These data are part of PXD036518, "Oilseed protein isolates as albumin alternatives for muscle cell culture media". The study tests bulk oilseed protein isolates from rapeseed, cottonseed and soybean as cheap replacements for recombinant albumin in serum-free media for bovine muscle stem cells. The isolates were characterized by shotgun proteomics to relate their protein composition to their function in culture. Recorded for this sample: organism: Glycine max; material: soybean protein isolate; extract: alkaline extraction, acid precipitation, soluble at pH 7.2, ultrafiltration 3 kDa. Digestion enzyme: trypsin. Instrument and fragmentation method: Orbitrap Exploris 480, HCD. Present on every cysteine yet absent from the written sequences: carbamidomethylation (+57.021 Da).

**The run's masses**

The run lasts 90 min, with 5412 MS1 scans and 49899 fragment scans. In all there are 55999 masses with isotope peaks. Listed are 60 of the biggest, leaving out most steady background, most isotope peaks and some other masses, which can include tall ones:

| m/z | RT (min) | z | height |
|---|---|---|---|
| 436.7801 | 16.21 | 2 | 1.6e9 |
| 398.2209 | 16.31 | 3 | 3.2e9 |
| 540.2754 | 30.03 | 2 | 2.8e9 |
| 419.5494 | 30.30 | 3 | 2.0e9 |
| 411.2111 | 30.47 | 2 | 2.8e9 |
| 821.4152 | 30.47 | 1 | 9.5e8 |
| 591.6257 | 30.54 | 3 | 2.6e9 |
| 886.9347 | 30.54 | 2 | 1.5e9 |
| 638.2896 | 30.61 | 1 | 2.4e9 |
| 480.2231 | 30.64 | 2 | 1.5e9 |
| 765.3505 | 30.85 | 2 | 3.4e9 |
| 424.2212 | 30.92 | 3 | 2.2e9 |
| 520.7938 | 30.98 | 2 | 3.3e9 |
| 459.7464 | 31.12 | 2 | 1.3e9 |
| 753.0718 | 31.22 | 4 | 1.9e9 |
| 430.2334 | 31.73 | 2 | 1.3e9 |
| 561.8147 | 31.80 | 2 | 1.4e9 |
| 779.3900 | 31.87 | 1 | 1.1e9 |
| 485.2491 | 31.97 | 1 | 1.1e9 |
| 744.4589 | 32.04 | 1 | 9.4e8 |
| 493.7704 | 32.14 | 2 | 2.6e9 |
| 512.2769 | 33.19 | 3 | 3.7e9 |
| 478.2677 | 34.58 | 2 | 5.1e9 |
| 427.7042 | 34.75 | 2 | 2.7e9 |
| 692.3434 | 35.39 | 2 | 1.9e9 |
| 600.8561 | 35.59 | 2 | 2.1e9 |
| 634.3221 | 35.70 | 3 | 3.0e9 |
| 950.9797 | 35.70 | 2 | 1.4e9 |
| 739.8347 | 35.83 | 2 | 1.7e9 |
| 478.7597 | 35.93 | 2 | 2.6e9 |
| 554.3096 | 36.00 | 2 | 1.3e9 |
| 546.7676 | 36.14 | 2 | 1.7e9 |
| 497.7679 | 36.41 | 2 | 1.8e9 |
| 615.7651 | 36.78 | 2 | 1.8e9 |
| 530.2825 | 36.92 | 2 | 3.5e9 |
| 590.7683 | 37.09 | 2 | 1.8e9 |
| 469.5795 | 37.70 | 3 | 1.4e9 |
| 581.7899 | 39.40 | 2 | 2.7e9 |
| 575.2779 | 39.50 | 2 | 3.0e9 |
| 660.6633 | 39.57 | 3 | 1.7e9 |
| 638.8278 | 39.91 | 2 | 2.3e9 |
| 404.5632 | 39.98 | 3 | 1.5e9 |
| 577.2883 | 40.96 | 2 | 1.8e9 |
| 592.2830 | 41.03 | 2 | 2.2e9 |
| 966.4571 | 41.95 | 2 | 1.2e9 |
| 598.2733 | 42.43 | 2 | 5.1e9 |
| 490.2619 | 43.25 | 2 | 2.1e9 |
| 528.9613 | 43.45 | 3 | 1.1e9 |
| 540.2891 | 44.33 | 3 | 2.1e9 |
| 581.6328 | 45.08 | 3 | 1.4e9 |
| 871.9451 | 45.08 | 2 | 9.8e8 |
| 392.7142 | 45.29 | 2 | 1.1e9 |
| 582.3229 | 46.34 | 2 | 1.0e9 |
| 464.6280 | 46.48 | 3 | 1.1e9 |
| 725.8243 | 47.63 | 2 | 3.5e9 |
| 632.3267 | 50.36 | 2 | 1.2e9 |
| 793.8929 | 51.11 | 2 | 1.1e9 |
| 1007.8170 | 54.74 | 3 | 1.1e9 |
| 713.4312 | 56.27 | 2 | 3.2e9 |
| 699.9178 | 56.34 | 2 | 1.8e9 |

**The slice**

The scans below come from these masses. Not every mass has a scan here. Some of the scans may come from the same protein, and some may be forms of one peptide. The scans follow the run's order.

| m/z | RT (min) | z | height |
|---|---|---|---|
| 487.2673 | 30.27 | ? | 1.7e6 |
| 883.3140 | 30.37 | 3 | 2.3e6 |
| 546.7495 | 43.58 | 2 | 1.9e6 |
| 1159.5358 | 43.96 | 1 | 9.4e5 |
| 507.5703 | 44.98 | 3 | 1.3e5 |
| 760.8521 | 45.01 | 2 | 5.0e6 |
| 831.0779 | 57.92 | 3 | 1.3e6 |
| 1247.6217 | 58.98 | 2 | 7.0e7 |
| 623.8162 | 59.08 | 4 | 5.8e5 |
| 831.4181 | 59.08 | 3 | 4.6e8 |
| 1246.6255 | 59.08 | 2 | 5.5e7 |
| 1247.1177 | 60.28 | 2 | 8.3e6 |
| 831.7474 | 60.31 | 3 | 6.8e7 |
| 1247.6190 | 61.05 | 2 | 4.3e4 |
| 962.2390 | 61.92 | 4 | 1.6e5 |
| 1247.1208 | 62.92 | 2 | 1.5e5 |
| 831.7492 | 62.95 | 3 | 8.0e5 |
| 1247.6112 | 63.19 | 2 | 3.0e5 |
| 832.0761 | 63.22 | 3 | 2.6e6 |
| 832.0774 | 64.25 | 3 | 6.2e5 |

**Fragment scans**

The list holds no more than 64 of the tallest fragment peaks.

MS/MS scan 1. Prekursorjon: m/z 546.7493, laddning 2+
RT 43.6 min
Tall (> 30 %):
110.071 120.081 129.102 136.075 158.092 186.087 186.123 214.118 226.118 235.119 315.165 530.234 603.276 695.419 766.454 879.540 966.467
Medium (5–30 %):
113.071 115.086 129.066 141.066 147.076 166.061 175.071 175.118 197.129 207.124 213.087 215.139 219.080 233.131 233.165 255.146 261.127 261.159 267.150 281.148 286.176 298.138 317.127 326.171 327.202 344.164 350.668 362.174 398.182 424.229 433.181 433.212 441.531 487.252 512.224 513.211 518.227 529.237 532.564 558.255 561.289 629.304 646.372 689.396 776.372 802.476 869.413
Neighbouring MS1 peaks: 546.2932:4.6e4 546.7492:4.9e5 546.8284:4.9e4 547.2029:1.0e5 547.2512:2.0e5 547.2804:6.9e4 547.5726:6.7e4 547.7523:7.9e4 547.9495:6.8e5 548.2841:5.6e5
Matches: {"NAMFVPHYN": "99%"}
Marked peaks: 110.071 = H immonium; 120.081 = F immonium; 136.075 = Y immonium; 158.092 = a2+; 186.087 = b2+; 317.127 = b3+; 398.182 = internal-PHY; 433.181 = y3+; 512.224 = y4-H2O+; 513.211 = y4-NH3+; 530.234 = y4+; 629.304 = y5+; 776.372 = y6+

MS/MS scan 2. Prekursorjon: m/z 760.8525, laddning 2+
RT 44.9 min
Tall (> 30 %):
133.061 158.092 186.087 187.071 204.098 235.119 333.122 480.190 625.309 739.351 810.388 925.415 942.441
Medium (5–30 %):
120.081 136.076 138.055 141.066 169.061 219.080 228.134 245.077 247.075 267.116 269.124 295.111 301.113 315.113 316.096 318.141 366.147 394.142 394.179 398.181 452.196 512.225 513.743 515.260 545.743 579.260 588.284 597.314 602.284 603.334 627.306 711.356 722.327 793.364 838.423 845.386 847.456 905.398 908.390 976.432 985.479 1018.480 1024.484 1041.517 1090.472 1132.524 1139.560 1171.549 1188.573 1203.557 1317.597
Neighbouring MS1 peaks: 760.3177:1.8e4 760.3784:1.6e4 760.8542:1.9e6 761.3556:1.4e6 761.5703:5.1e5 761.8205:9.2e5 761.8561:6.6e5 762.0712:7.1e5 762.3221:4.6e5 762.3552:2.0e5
Matches: {"NAM[Oxidation]FVPHYNLNAN": "99%"}
Marked peaks: 120.081 = F immonium; 133.061 = y1+; 136.076 = Y immonium; 158.092 = a2+; 169.061 = b2-NH3+; 186.087 = b2+; 187.071 = y2-NH3+; 204.098 = y2+; 219.080 = internal-AM[Oxidation]; 228.134 = internal-NL; 235.119 = internal-PH; 267.116 = internal-M[Oxidation]F-CO; 269.124 = b3-CH4SO+; 295.111 = internal-M[Oxidation]F; 301.113 = y3-NH3+; 315.113 = b3-H2O+; 316.096 = b3-NH3+; 318.141 = y3+; 333.122 = b3+; 366.147 = internal-AM[Oxidation]F; 394.179 = internal-M[Oxidation]FV; 398.181 = b7-H2O++; 452.196 = a4+; 480.190 = b4+; 512.225 = internal-PHYN; 515.260 = b5-CH4SO+; 545.743 = b9++; 579.260 = b5+; 602.284 = b10++; 625.309 = internal-PHYNL; 739.351 = internal-PHYNLN; 845.386 = y7+; 925.415 = y8-NH3+; 942.441 = y8+; 976.432 = b8+; 1024.484 = y9-NH3+; 1041.517 = y9+; 1090.472 = b9+; 1139.560 = b10-CH4SO+; 1171.549 = y10-NH3+; 1188.573 = y10+; 1203.557 = b10+; 1317.597 = b11+

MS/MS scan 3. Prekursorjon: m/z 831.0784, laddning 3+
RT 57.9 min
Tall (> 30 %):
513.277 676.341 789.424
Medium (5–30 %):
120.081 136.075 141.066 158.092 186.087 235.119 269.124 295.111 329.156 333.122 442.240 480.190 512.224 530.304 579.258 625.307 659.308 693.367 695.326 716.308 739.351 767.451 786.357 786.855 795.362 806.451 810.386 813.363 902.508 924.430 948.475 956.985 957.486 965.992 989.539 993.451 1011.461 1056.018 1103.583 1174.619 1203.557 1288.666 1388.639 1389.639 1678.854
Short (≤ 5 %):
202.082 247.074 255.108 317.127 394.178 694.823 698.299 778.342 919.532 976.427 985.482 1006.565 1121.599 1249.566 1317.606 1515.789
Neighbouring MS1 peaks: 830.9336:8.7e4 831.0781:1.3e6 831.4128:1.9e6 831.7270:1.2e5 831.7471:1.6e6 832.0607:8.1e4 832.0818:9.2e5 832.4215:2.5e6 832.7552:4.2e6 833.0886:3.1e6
Compared with scan 2, this peptide measures about 970.52 Da heavier. Shared peaks include that scan's b2+, b3+, b4+, b5+, b8+, b10+ and b11+. Moved by the same mass: that scan's y1+ to 1103.583 (y10+ here), y2+ to 1174.619 (y11+ here), y3+ to 1288.666 (y12+ here).
Matches: {"NAM[Oxidation]FVPHYNLNANSIIYALN[Ammonia-loss]GR": "55%"}
Marked peaks: 120.081 = F immonium; 136.075 = Y immonium; 158.092 = a2+; 186.087 = b2+; 202.082 = internal-NS; 235.119 = internal-PH; 269.124 = b3-CH4SO+; 295.111 = internal-M[Oxidation]F; 329.156 = y3+; 333.122 = b3+; 394.178 = internal-M[Oxidation]FV; 442.240 = y4+; 480.190 = b4+; 512.224 = internal-PHYN; 513.277 = y5+; 579.258 = b5+; 625.307 = internal-PHYNL; 659.308 = b11++; 676.341 = y6+; 694.823 = b12++; 695.326 = b12++ isotope; 739.351 = internal-PHYNLN; 786.357 = b14-H2O++; 786.855 = b14-H2O++ isotope; 789.424 = y7+; 795.362 = b14++; 813.363 = b7+; 902.508 = y8+; 948.475 = y17-NH3++; 956.985 = y17++; 957.486 = y17++ isotope; 976.427 = b8+; 989.539 = y9+; 1103.583 = y10+; 1174.619 = y11+; 1203.557 = b10+; 1288.666 = y12+; 1317.606 = b11+; 1388.639 = b12+; 1389.639 = b12+ isotope; 1515.789 = y14+; 1678.854 = y15+

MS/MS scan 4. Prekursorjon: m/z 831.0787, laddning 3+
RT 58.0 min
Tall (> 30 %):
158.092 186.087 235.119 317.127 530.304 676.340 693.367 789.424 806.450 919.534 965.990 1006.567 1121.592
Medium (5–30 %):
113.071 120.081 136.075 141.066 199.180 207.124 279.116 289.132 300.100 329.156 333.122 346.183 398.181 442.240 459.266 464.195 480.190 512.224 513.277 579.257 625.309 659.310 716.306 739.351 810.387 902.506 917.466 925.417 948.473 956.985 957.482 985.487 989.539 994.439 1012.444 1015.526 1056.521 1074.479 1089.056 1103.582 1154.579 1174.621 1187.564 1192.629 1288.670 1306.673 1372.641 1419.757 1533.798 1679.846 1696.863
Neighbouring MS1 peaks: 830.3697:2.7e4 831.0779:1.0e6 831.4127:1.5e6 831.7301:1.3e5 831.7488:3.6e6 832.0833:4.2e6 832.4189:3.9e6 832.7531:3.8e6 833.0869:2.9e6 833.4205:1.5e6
Against scan 2, this peptide measures about 970.52 Da heavier. The peaks in common include that scan's b2+, b3+, b4+ and b5+. Moved by the same mass: scan 2's y1+ to 1103.582 (y10+ here), y2+ to 1174.621 (y11+ here), y3+ to 1288.670 (y12+ here).
Matches: {"NAM[Oxidation]FVPHYNLNAN[Ammonia-loss]SIIYALNGR": "70%"}
Marked peaks: 120.081 = F immonium; 136.075 = Y immonium; 158.092 = a2+; 186.087 = b2+; 207.124 = internal-PH-CO; 235.119 = internal-PH; 329.156 = y3-NH3+; 333.122 = b3+; 346.183 = y3+; 398.181 = b7-H2O++; 442.240 = y4-NH3+; 459.266 = y4+; 480.190 = b4+; 512.224 = internal-PHYN; 513.277 = y5-NH3+; 530.304 = y5+; 579.257 = b5+; 625.309 = internal-PHYNL; 659.310 = b11++; 676.340 = y6-NH3+; 693.367 = y6+; 739.351 = internal-PHYNLN; 789.424 = y7-NH3+; 806.450 = y7+; 902.506 = y8-NH3+; 919.534 = y8+; 948.473 = y17-NH3++; 956.985 = y17++; 957.482 = y17++ isotope; 989.539 = y9-NH3+; 1006.567 = y9+; 1103.582 = y10+; 1174.621 = y11+; 1288.670 = y12+

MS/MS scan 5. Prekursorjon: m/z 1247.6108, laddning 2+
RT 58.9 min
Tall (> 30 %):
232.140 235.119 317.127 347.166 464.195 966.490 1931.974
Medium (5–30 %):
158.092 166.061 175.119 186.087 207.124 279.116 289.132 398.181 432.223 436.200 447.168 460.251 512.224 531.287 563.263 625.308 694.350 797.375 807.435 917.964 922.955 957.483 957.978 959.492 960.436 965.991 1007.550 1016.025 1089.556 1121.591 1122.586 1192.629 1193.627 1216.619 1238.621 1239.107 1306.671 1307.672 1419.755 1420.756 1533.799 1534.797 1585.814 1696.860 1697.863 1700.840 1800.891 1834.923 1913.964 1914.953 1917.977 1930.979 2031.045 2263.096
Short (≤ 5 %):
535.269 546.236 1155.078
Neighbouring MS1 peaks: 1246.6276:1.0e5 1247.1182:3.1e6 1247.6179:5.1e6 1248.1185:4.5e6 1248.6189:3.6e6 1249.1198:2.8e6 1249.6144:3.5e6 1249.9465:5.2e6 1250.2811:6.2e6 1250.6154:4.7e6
Against scan 1, the neutral mass is about 1401.72 Da heavier. Shared peaks include scan 1's b2+ and b3+. Moved by the same mass: scan 1's y3+ to 1834.923 (y16+ here), y4+ to 1931.974 (y17+ here), y5+ to 2031.045 (y18+ here).
Matches: {"NAMFVPHYNLNAN[Deamidated]SIIYALN[Deamidated]GR": "70%", "NAMFVPHYNLN[Deamidated]ANSIIYALN[Deamidated]GR": "15%", "NAMFVPHYN[Deamidated]LNANSIIYALN[Deamidated]GR": "10%"}
Marked peaks, taking the likeliest candidate: 158.092 = a2+; 175.119 = y1+; 186.087 = b2+; 207.124 = internal-PH-CO; 232.140 = y2+; 235.119 = internal-PH; 279.116 = internal-MF; 289.132 = a3+; 317.127 = b3+; 347.166 = y3+; 398.181 = internal-PHY; 436.200 = a4+; 447.168 = b4-NH3+; 460.251 = y4+; 464.195 = b4+; 512.224 = internal-PHYN; 531.287 = y5+; 535.269 = a5+; 546.236 = b5-NH3+; 563.263 = b5+; 625.308 = internal-PHYNL; 694.350 = y6+; 797.375 = b7+; 807.435 = y7+; 917.964 = y16++; 957.483 = y17-H2O++; 957.978 = y17-NH3++; 960.436 = b8+; 966.490 = y17++; 1007.550 = y9+; 1016.025 = y18++; 1089.556 = y19++; 1122.586 = y10+; 1155.078 = y20++; 1193.627 = y11+; 1238.621 = precursor-H2O++; 1239.107 = precursor-NH3++; 1307.672 = y12+; 1420.756 = y13+; 1534.797 = y14+; 1697.863 = y15+; 1800.891 = b16+; 1834.923 = y16+; 1913.964 = y17-H2O+; 1914.953 = y17-NH3+; 1931.974 = y17+; 2031.045 = y18+; 2263.096 = b20+

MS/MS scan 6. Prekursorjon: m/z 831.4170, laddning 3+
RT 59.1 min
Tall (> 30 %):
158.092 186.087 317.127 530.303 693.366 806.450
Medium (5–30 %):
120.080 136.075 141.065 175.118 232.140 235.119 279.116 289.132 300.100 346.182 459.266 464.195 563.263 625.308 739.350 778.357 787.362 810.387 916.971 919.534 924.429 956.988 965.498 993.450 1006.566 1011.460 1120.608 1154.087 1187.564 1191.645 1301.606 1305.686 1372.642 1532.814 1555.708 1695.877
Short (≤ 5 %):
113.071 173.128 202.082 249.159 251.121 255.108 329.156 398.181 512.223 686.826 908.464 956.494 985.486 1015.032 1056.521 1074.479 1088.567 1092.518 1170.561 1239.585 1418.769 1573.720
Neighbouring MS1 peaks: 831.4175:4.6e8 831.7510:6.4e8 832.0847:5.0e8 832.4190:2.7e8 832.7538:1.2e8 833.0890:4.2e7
Matches: {"NAMFVPHYNLNANSIIYALNGR": "99%"}
Marked peaks: 120.080 = F immonium; 136.075 = Y immonium; 158.092 = a2+; 175.118 = y1+; 186.087 = b2+; 202.082 = internal-NS; 232.140 = y2+; 235.119 = internal-PH; 251.121 = internal-MF-CO; 279.116 = internal-MF; 289.132 = a3+; 300.100 = b3-NH3+; 317.127 = b3+; 329.156 = y3-NH3+; 346.182 = y3+; 398.181 = internal-PHY; 459.266 = y4+; 464.195 = b4+; 512.223 = internal-PHYN; 530.303 = y5+; 563.263 = b5+; 625.308 = internal-PHYNL; 686.826 = b12++; 693.366 = y6+; 739.350 = internal-PHYNLN; 778.357 = b14-H2O++; 787.362 = b14++; 806.450 = y7+; 908.464 = y16-NH3++; 916.971 = y16++; 919.534 = y8+; 956.494 = y17-H2O++; 956.988 = y17-NH3++; 965.498 = y17++; 1006.566 = y9+; 1015.032 = y18++; 1074.479 = b9+; 1088.567 = y19++; 1120.608 = y10+; 1154.087 = y20++; 1187.564 = b10+; 1191.645 = y11+; 1301.606 = b11+; 1305.686 = y12+; 1372.642 = b12+; 1418.769 = y13+; 1532.814 = y14+; 1555.708 = b14-H2O+; 1573.720 = b14+; 1695.877 = y15+

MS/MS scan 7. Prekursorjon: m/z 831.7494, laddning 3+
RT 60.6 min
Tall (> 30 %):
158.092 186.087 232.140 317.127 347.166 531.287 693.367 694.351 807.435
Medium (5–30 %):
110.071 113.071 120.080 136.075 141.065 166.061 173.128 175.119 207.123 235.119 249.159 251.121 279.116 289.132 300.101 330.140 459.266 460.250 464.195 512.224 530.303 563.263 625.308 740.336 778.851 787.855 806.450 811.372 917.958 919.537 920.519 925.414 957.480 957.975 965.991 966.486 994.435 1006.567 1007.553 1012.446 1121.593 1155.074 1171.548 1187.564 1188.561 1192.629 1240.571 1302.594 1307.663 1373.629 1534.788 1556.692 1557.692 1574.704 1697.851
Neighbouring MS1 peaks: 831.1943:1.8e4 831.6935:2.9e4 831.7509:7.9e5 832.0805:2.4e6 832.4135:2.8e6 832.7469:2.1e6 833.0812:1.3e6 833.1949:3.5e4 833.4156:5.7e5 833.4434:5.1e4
Compared with scan 6, this peptide measures about 1.00 Da heavier. Shared peaks include that scan's b2+, b3+, b4+, b5+, b10+, y1+ and y2+. Moved by the same mass: that scan's y6+ to 694.351, y7+ to 807.435, y8+ to 920.519, y9+ to 1007.553, y10+ to 1121.593.
Matches: {"NAMFVPHYNLNANSIIYALN[Deamidated]GR": "99%"}
Marked peaks: 110.071 = H immonium; 120.080 = F immonium; 136.075 = Y immonium; 158.092 = a2+; 175.119 = y1+; 186.087 = b2+; 207.123 = internal-PH-CO; 232.140 = y2+; 235.119 = internal-PH; 251.121 = internal-MF-CO; 279.116 = internal-MF; 289.132 = a3+; 300.101 = b3-NH3+; 317.127 = b3+; 330.140 = y3-NH3+; 347.166 = y3+; 460.250 = y4+; 464.195 = b4+; 512.224 = internal-PHYN; 531.287 = y5+; 563.263 = b5+; 625.308 = internal-PHYNL; 694.351 = y6+; 778.851 = b14-NH3++; 807.435 = y7+; 920.519 = y8+; 957.480 = y17-NH3++; 957.975 = y17-NH3++ isotope; 965.991 = y17++; 1007.553 = y9+; 1121.593 = y10+; 1187.564 = b10+; 1188.561 = b10+ isotope; 1192.629 = y11+; 1556.692 = b14-NH3+; 1557.692 = b14-NH3+ isotope

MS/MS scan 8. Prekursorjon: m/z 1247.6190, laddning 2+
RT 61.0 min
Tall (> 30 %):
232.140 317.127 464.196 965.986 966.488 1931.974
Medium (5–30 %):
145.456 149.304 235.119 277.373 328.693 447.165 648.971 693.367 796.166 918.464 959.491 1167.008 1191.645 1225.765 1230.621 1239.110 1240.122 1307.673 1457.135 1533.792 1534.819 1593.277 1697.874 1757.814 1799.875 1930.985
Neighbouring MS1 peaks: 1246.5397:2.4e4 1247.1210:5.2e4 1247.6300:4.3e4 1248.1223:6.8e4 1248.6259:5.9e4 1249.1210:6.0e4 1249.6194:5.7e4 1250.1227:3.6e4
Matches: {"NAMFVPHYNLN[Deamidated]ANSIIYALNGR via the M+1 peak": "70%"}
Marked peaks: 232.140 = y2+; 317.127 = b3+; 447.165 = b4-NH3+; 464.196 = b4+; 693.367 = y6+; 965.986 = y17++; 966.488 = y17++ isotope; 1191.645 = y11+; 1533.792 = y14+; 1930.985 = y17+; 1931.974 = y17+ isotope

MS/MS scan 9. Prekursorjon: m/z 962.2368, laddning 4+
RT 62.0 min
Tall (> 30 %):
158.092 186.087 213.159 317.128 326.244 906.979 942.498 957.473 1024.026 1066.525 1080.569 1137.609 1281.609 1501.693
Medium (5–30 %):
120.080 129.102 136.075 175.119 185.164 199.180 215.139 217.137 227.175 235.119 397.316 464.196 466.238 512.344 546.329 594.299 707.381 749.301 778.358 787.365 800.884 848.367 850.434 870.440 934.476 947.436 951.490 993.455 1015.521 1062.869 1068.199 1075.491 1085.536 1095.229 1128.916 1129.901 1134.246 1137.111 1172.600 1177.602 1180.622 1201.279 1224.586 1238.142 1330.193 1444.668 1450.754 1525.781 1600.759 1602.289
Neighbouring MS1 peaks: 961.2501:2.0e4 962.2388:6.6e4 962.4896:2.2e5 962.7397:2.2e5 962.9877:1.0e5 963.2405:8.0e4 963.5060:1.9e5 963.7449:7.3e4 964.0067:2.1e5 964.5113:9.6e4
Against scan 6, this peptide measures about 1353.69 Da heavier. Recurring here: that scan's b2+, b3+, b4+, b14++ and y1+.
Matches: {"NAMFVPHYNLNANSIIYALNGRALIQVVNCNGER": "99%"}
Marked peaks: 120.080 = F immonium; 136.075 = Y immonium; 158.092 = a2+; 175.119 = y1+; 186.087 = b2+; 199.180 = internal-II-CO; 227.175 = internal-II; 235.119 = internal-PH; 317.128 = b3+; 464.196 = b4+; 749.301 = y6+; 778.358 = b14-H2O++; 787.365 = b14++; 848.367 = y7+; 850.434 = y15++; 906.979 = y16++; 942.498 = y17++; 947.436 = y8+; 1015.521 = y18-NH3++; 1024.026 = y18++; 1062.869 = y28+++; 1075.491 = y9+; 1080.569 = y19++; 1095.229 = y29+++; 1137.111 = y20++; 1137.609 = y20++ isotope; 1180.622 = y21++; 1330.193 = y24++

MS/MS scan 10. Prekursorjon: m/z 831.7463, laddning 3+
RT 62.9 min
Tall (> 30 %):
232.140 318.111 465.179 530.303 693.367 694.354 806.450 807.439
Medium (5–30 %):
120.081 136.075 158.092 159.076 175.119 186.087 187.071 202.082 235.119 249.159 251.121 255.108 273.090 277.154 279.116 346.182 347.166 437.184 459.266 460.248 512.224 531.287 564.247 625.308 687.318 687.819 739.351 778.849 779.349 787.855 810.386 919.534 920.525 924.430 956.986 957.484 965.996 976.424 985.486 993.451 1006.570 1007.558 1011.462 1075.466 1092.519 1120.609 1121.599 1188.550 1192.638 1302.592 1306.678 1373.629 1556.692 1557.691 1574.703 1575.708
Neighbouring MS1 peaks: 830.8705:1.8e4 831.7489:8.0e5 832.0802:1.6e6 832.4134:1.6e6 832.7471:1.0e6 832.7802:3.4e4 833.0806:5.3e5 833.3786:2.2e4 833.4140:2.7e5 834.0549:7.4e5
Against scan 6, this peptide measures about 0.99 Da heavier. The peaks in common include scan 6's y3+, y4+, y5+, y6+, y7+, y8+, y9+ and y10+. Shifted by that mass: scan 6's b2+ to 187.071, b3+ to 318.111, b4+ to 465.179, b5+ to 564.247, b9+ to 1075.466.
Matches: {"N[Deamidated]AMFVPHYNLNANSIIYALNGR": "99%"}
Marked peaks: 120.081 = F immonium; 136.075 = Y immonium; 158.092 = y1-NH3+; 159.076 = a2+; 175.119 = y1+; 186.087 = internal-NA; 187.071 = b2+; 202.082 = internal-NS; 232.140 = y2+; 235.119 = internal-PH; 249.159 = internal-IY-CO; 251.121 = internal-MF-CO; 277.154 = internal-IY; 279.116 = internal-MF; 318.111 = b3+; 346.182 = y3+; 437.184 = a4+; 459.266 = y4+; 465.179 = b4+; 512.224 = internal-PHYN; 530.303 = y5+; 564.247 = b5+; 625.308 = internal-PHYNL; 687.318 = b12++; 687.819 = b12++ isotope; 693.367 = y6+; 739.351 = internal-PHYNLN; 778.849 = b14-H2O++; 779.349 = b14-NH3++; 787.855 = b14++; 806.450 = y7+; 919.534 = y8+; 956.986 = y17-NH3++; 957.484 = y17-NH3++ isotope; 1006.570 = y9+; 1075.466 = b9+; 1120.609 = y10+; 1188.550 = b10+; 1302.592 = b11+; 1373.629 = b12+; 1556.692 = b14-H2O+; 1557.691 = b14-H2O+ isotope; 1574.703 = b14+; 1575.708 = b14+ isotope

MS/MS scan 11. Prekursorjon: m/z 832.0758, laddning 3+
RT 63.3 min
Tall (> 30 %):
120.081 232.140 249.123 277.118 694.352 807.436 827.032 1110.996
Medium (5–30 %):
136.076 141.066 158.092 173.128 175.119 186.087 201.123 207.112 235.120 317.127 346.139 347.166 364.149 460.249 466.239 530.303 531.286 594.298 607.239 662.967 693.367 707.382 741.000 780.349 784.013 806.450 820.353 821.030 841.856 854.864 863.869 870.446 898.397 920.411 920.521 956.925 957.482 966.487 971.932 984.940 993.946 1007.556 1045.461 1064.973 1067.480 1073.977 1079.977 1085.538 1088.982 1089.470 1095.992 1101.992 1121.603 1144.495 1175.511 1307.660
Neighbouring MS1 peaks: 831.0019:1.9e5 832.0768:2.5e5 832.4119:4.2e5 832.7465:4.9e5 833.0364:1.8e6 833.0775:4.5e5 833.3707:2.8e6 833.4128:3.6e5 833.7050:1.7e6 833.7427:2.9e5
Relative to scan 7, the neutral mass is about 0.98 Da heavier. Recurring here: that scan's y3+, y4+, y5+, y6+, y7+, y8+, y9+ and y10+. Shifted by that mass, divided by the ion's charge: scan 7's y17++ to 966.487.
Matches: {"NAMFVPHYNLN[Deamidated]ANSIIYALN[Deamidated]GR": "85%", "NAMFVPHYN[Deamidated]LNANSIIYALN[Deamidated]GR": "10%", "NAMFVPHYNLNAN[Deamidated]SIIYALN[Deamidated]GR": "5%"}
Marked peaks, taking the likeliest candidate: 120.081 = F immonium; 136.076 = Y immonium; 158.092 = a2+; 175.119 = y1+; 186.087 = b2+; 232.140 = y2+; 317.127 = b3+; 347.166 = y3+; 460.249 = y4+; 531.286 = y5+; 594.298 = b10++; 694.352 = y6+; 780.349 = b7-NH3+; 807.436 = y7+; 920.521 = y8+; 957.482 = y17-H2O++; 966.487 = y17++; 1007.556 = y9+; 1121.603 = y10+; 1307.660 = y12+

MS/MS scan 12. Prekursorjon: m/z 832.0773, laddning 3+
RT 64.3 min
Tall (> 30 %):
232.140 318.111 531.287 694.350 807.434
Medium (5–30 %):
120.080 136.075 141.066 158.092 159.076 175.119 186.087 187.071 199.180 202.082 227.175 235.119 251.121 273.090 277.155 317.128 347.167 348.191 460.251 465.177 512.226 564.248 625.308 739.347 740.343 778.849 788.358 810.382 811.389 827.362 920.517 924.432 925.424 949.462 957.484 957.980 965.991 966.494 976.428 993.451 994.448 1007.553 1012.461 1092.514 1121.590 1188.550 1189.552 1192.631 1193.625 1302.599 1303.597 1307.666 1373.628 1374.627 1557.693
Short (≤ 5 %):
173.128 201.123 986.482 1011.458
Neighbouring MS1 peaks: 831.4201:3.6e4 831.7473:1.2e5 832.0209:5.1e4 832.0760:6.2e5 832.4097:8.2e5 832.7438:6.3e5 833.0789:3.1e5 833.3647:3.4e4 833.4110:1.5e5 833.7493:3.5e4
The same precursor as scan 11. A modification may sit on another residue here, which would move the fragments between the two sites. The peaks in common include that scan's y3+, y4+, y5+, y6+, y7+, y8+, y9+ and y10+.
Matches: {"N[Deamidated]AMFVPHYNLNANSIIYALN[Deamidated]GR": "98%"}
Marked peaks: 120.080 = F immonium; 136.075 = Y immonium; 158.092 = y1-NH3+; 159.076 = a2+; 173.128 = internal-SI-CO; 175.119 = y1+; 186.087 = internal-NA; 187.071 = b2+; 199.180 = internal-II-CO; 201.123 = internal-SI; 202.082 = internal-NS; 227.175 = internal-II; 232.140 = y2+; 235.119 = internal-PH; 277.155 = internal-IY; 318.111 = b3+; 347.167 = y3+; 348.191 = internal-IYA; 460.251 = y4+; 465.177 = b4+; 512.226 = internal-PHYN; 531.287 = y5+; 564.248 = b5+; 625.308 = internal-PHYNL; 694.350 = y6+; 739.347 = internal-PHYNLN; 778.849 = b14-H2O++; 807.434 = y7+; 920.517 = y8+; 957.484 = y17-NH3++; 957.980 = y17-NH3++ isotope; 965.991 = y17++; 966.494 = y17++ isotope; 1007.553 = y9+; 1121.590 = y10+; 1188.550 = b10+; 1189.552 = b10+ isotope; 1192.631 = y11+; 1193.625 = y11+ isotope; 1302.599 = b11+; 1373.628 = b12+; 1374.627 = b12+ isotope

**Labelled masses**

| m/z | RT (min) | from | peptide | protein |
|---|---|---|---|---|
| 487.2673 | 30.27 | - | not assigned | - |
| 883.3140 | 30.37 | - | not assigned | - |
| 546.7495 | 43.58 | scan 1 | NAMFVPHYN | GY1 (or a close relative) |
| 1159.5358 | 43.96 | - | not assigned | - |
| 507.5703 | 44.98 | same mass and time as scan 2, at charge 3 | NAM[Oxidation]FVPHYNLNAN | GY1 (or a close relative) |
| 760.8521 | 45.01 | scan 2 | NAM[Oxidation]FVPHYNLNAN | GY1 (or a close relative) |
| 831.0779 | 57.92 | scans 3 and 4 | NAM[Oxidation]FVPHYNLNAN[Ammonia-loss]SIIYALNGR (uncertain) | GY1 (or a close relative), if the peptide is right |
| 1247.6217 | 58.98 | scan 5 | NAMFVPHYNLNAN[Deamidated]SIIYALN[Deamidated]GR (site uncertain) | GY1 (or a close relative) |
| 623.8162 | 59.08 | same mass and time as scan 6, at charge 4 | NAMFVPHYNLNANSIIYALNGR | GY1 (or a close relative) |
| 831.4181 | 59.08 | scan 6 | NAMFVPHYNLNANSIIYALNGR | GY1 (or a close relative) |
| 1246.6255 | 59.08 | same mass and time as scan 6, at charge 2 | NAMFVPHYNLNANSIIYALNGR | GY1 (or a close relative) |
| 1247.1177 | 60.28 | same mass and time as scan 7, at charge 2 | NAMFVPHYNLNANSIIYALN[Deamidated]GR | GY1 (or a close relative) |
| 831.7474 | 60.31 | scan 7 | NAMFVPHYNLNANSIIYALN[Deamidated]GR | GY1 (or a close relative) |
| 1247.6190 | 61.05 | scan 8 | NAMFVPHYNLN[Deamidated]ANSIIYALNGR via the M+1 peak (uncertain) | GY1 (or a close relative), if the peptide is right |
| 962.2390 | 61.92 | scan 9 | NAMFVPHYNLNANSIIYALNGRALIQVVNCNGER | GY1 |
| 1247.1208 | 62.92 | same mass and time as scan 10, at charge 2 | N[Deamidated]AMFVPHYNLNANSIIYALNGR | GY1 (or a close relative) |
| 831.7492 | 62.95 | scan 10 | N[Deamidated]AMFVPHYNLNANSIIYALNGR | GY1 (or a close relative) |
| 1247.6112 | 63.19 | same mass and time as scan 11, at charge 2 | NAMFVPHYNLN[Deamidated]ANSIIYALN[Deamidated]GR (site uncertain) | GY1 (or a close relative) |
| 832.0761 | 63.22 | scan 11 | NAMFVPHYNLN[Deamidated]ANSIIYALN[Deamidated]GR (site uncertain) | GY1 (or a close relative) |
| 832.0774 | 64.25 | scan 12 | N[Deamidated]AMFVPHYNLNANSIIYALN[Deamidated]GR | GY1 (or a close relative) |

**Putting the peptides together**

- Scans 1, 2, 5, 6, 7, 9, 10, 11 and 12: 4 peptides of Glycinin G1 (GY1, P04776). These scans cover residues 367-400 of its 495 residues. 3 of the peptides could also come from a close relative. Scans 3, 4 and 8 may belong here too.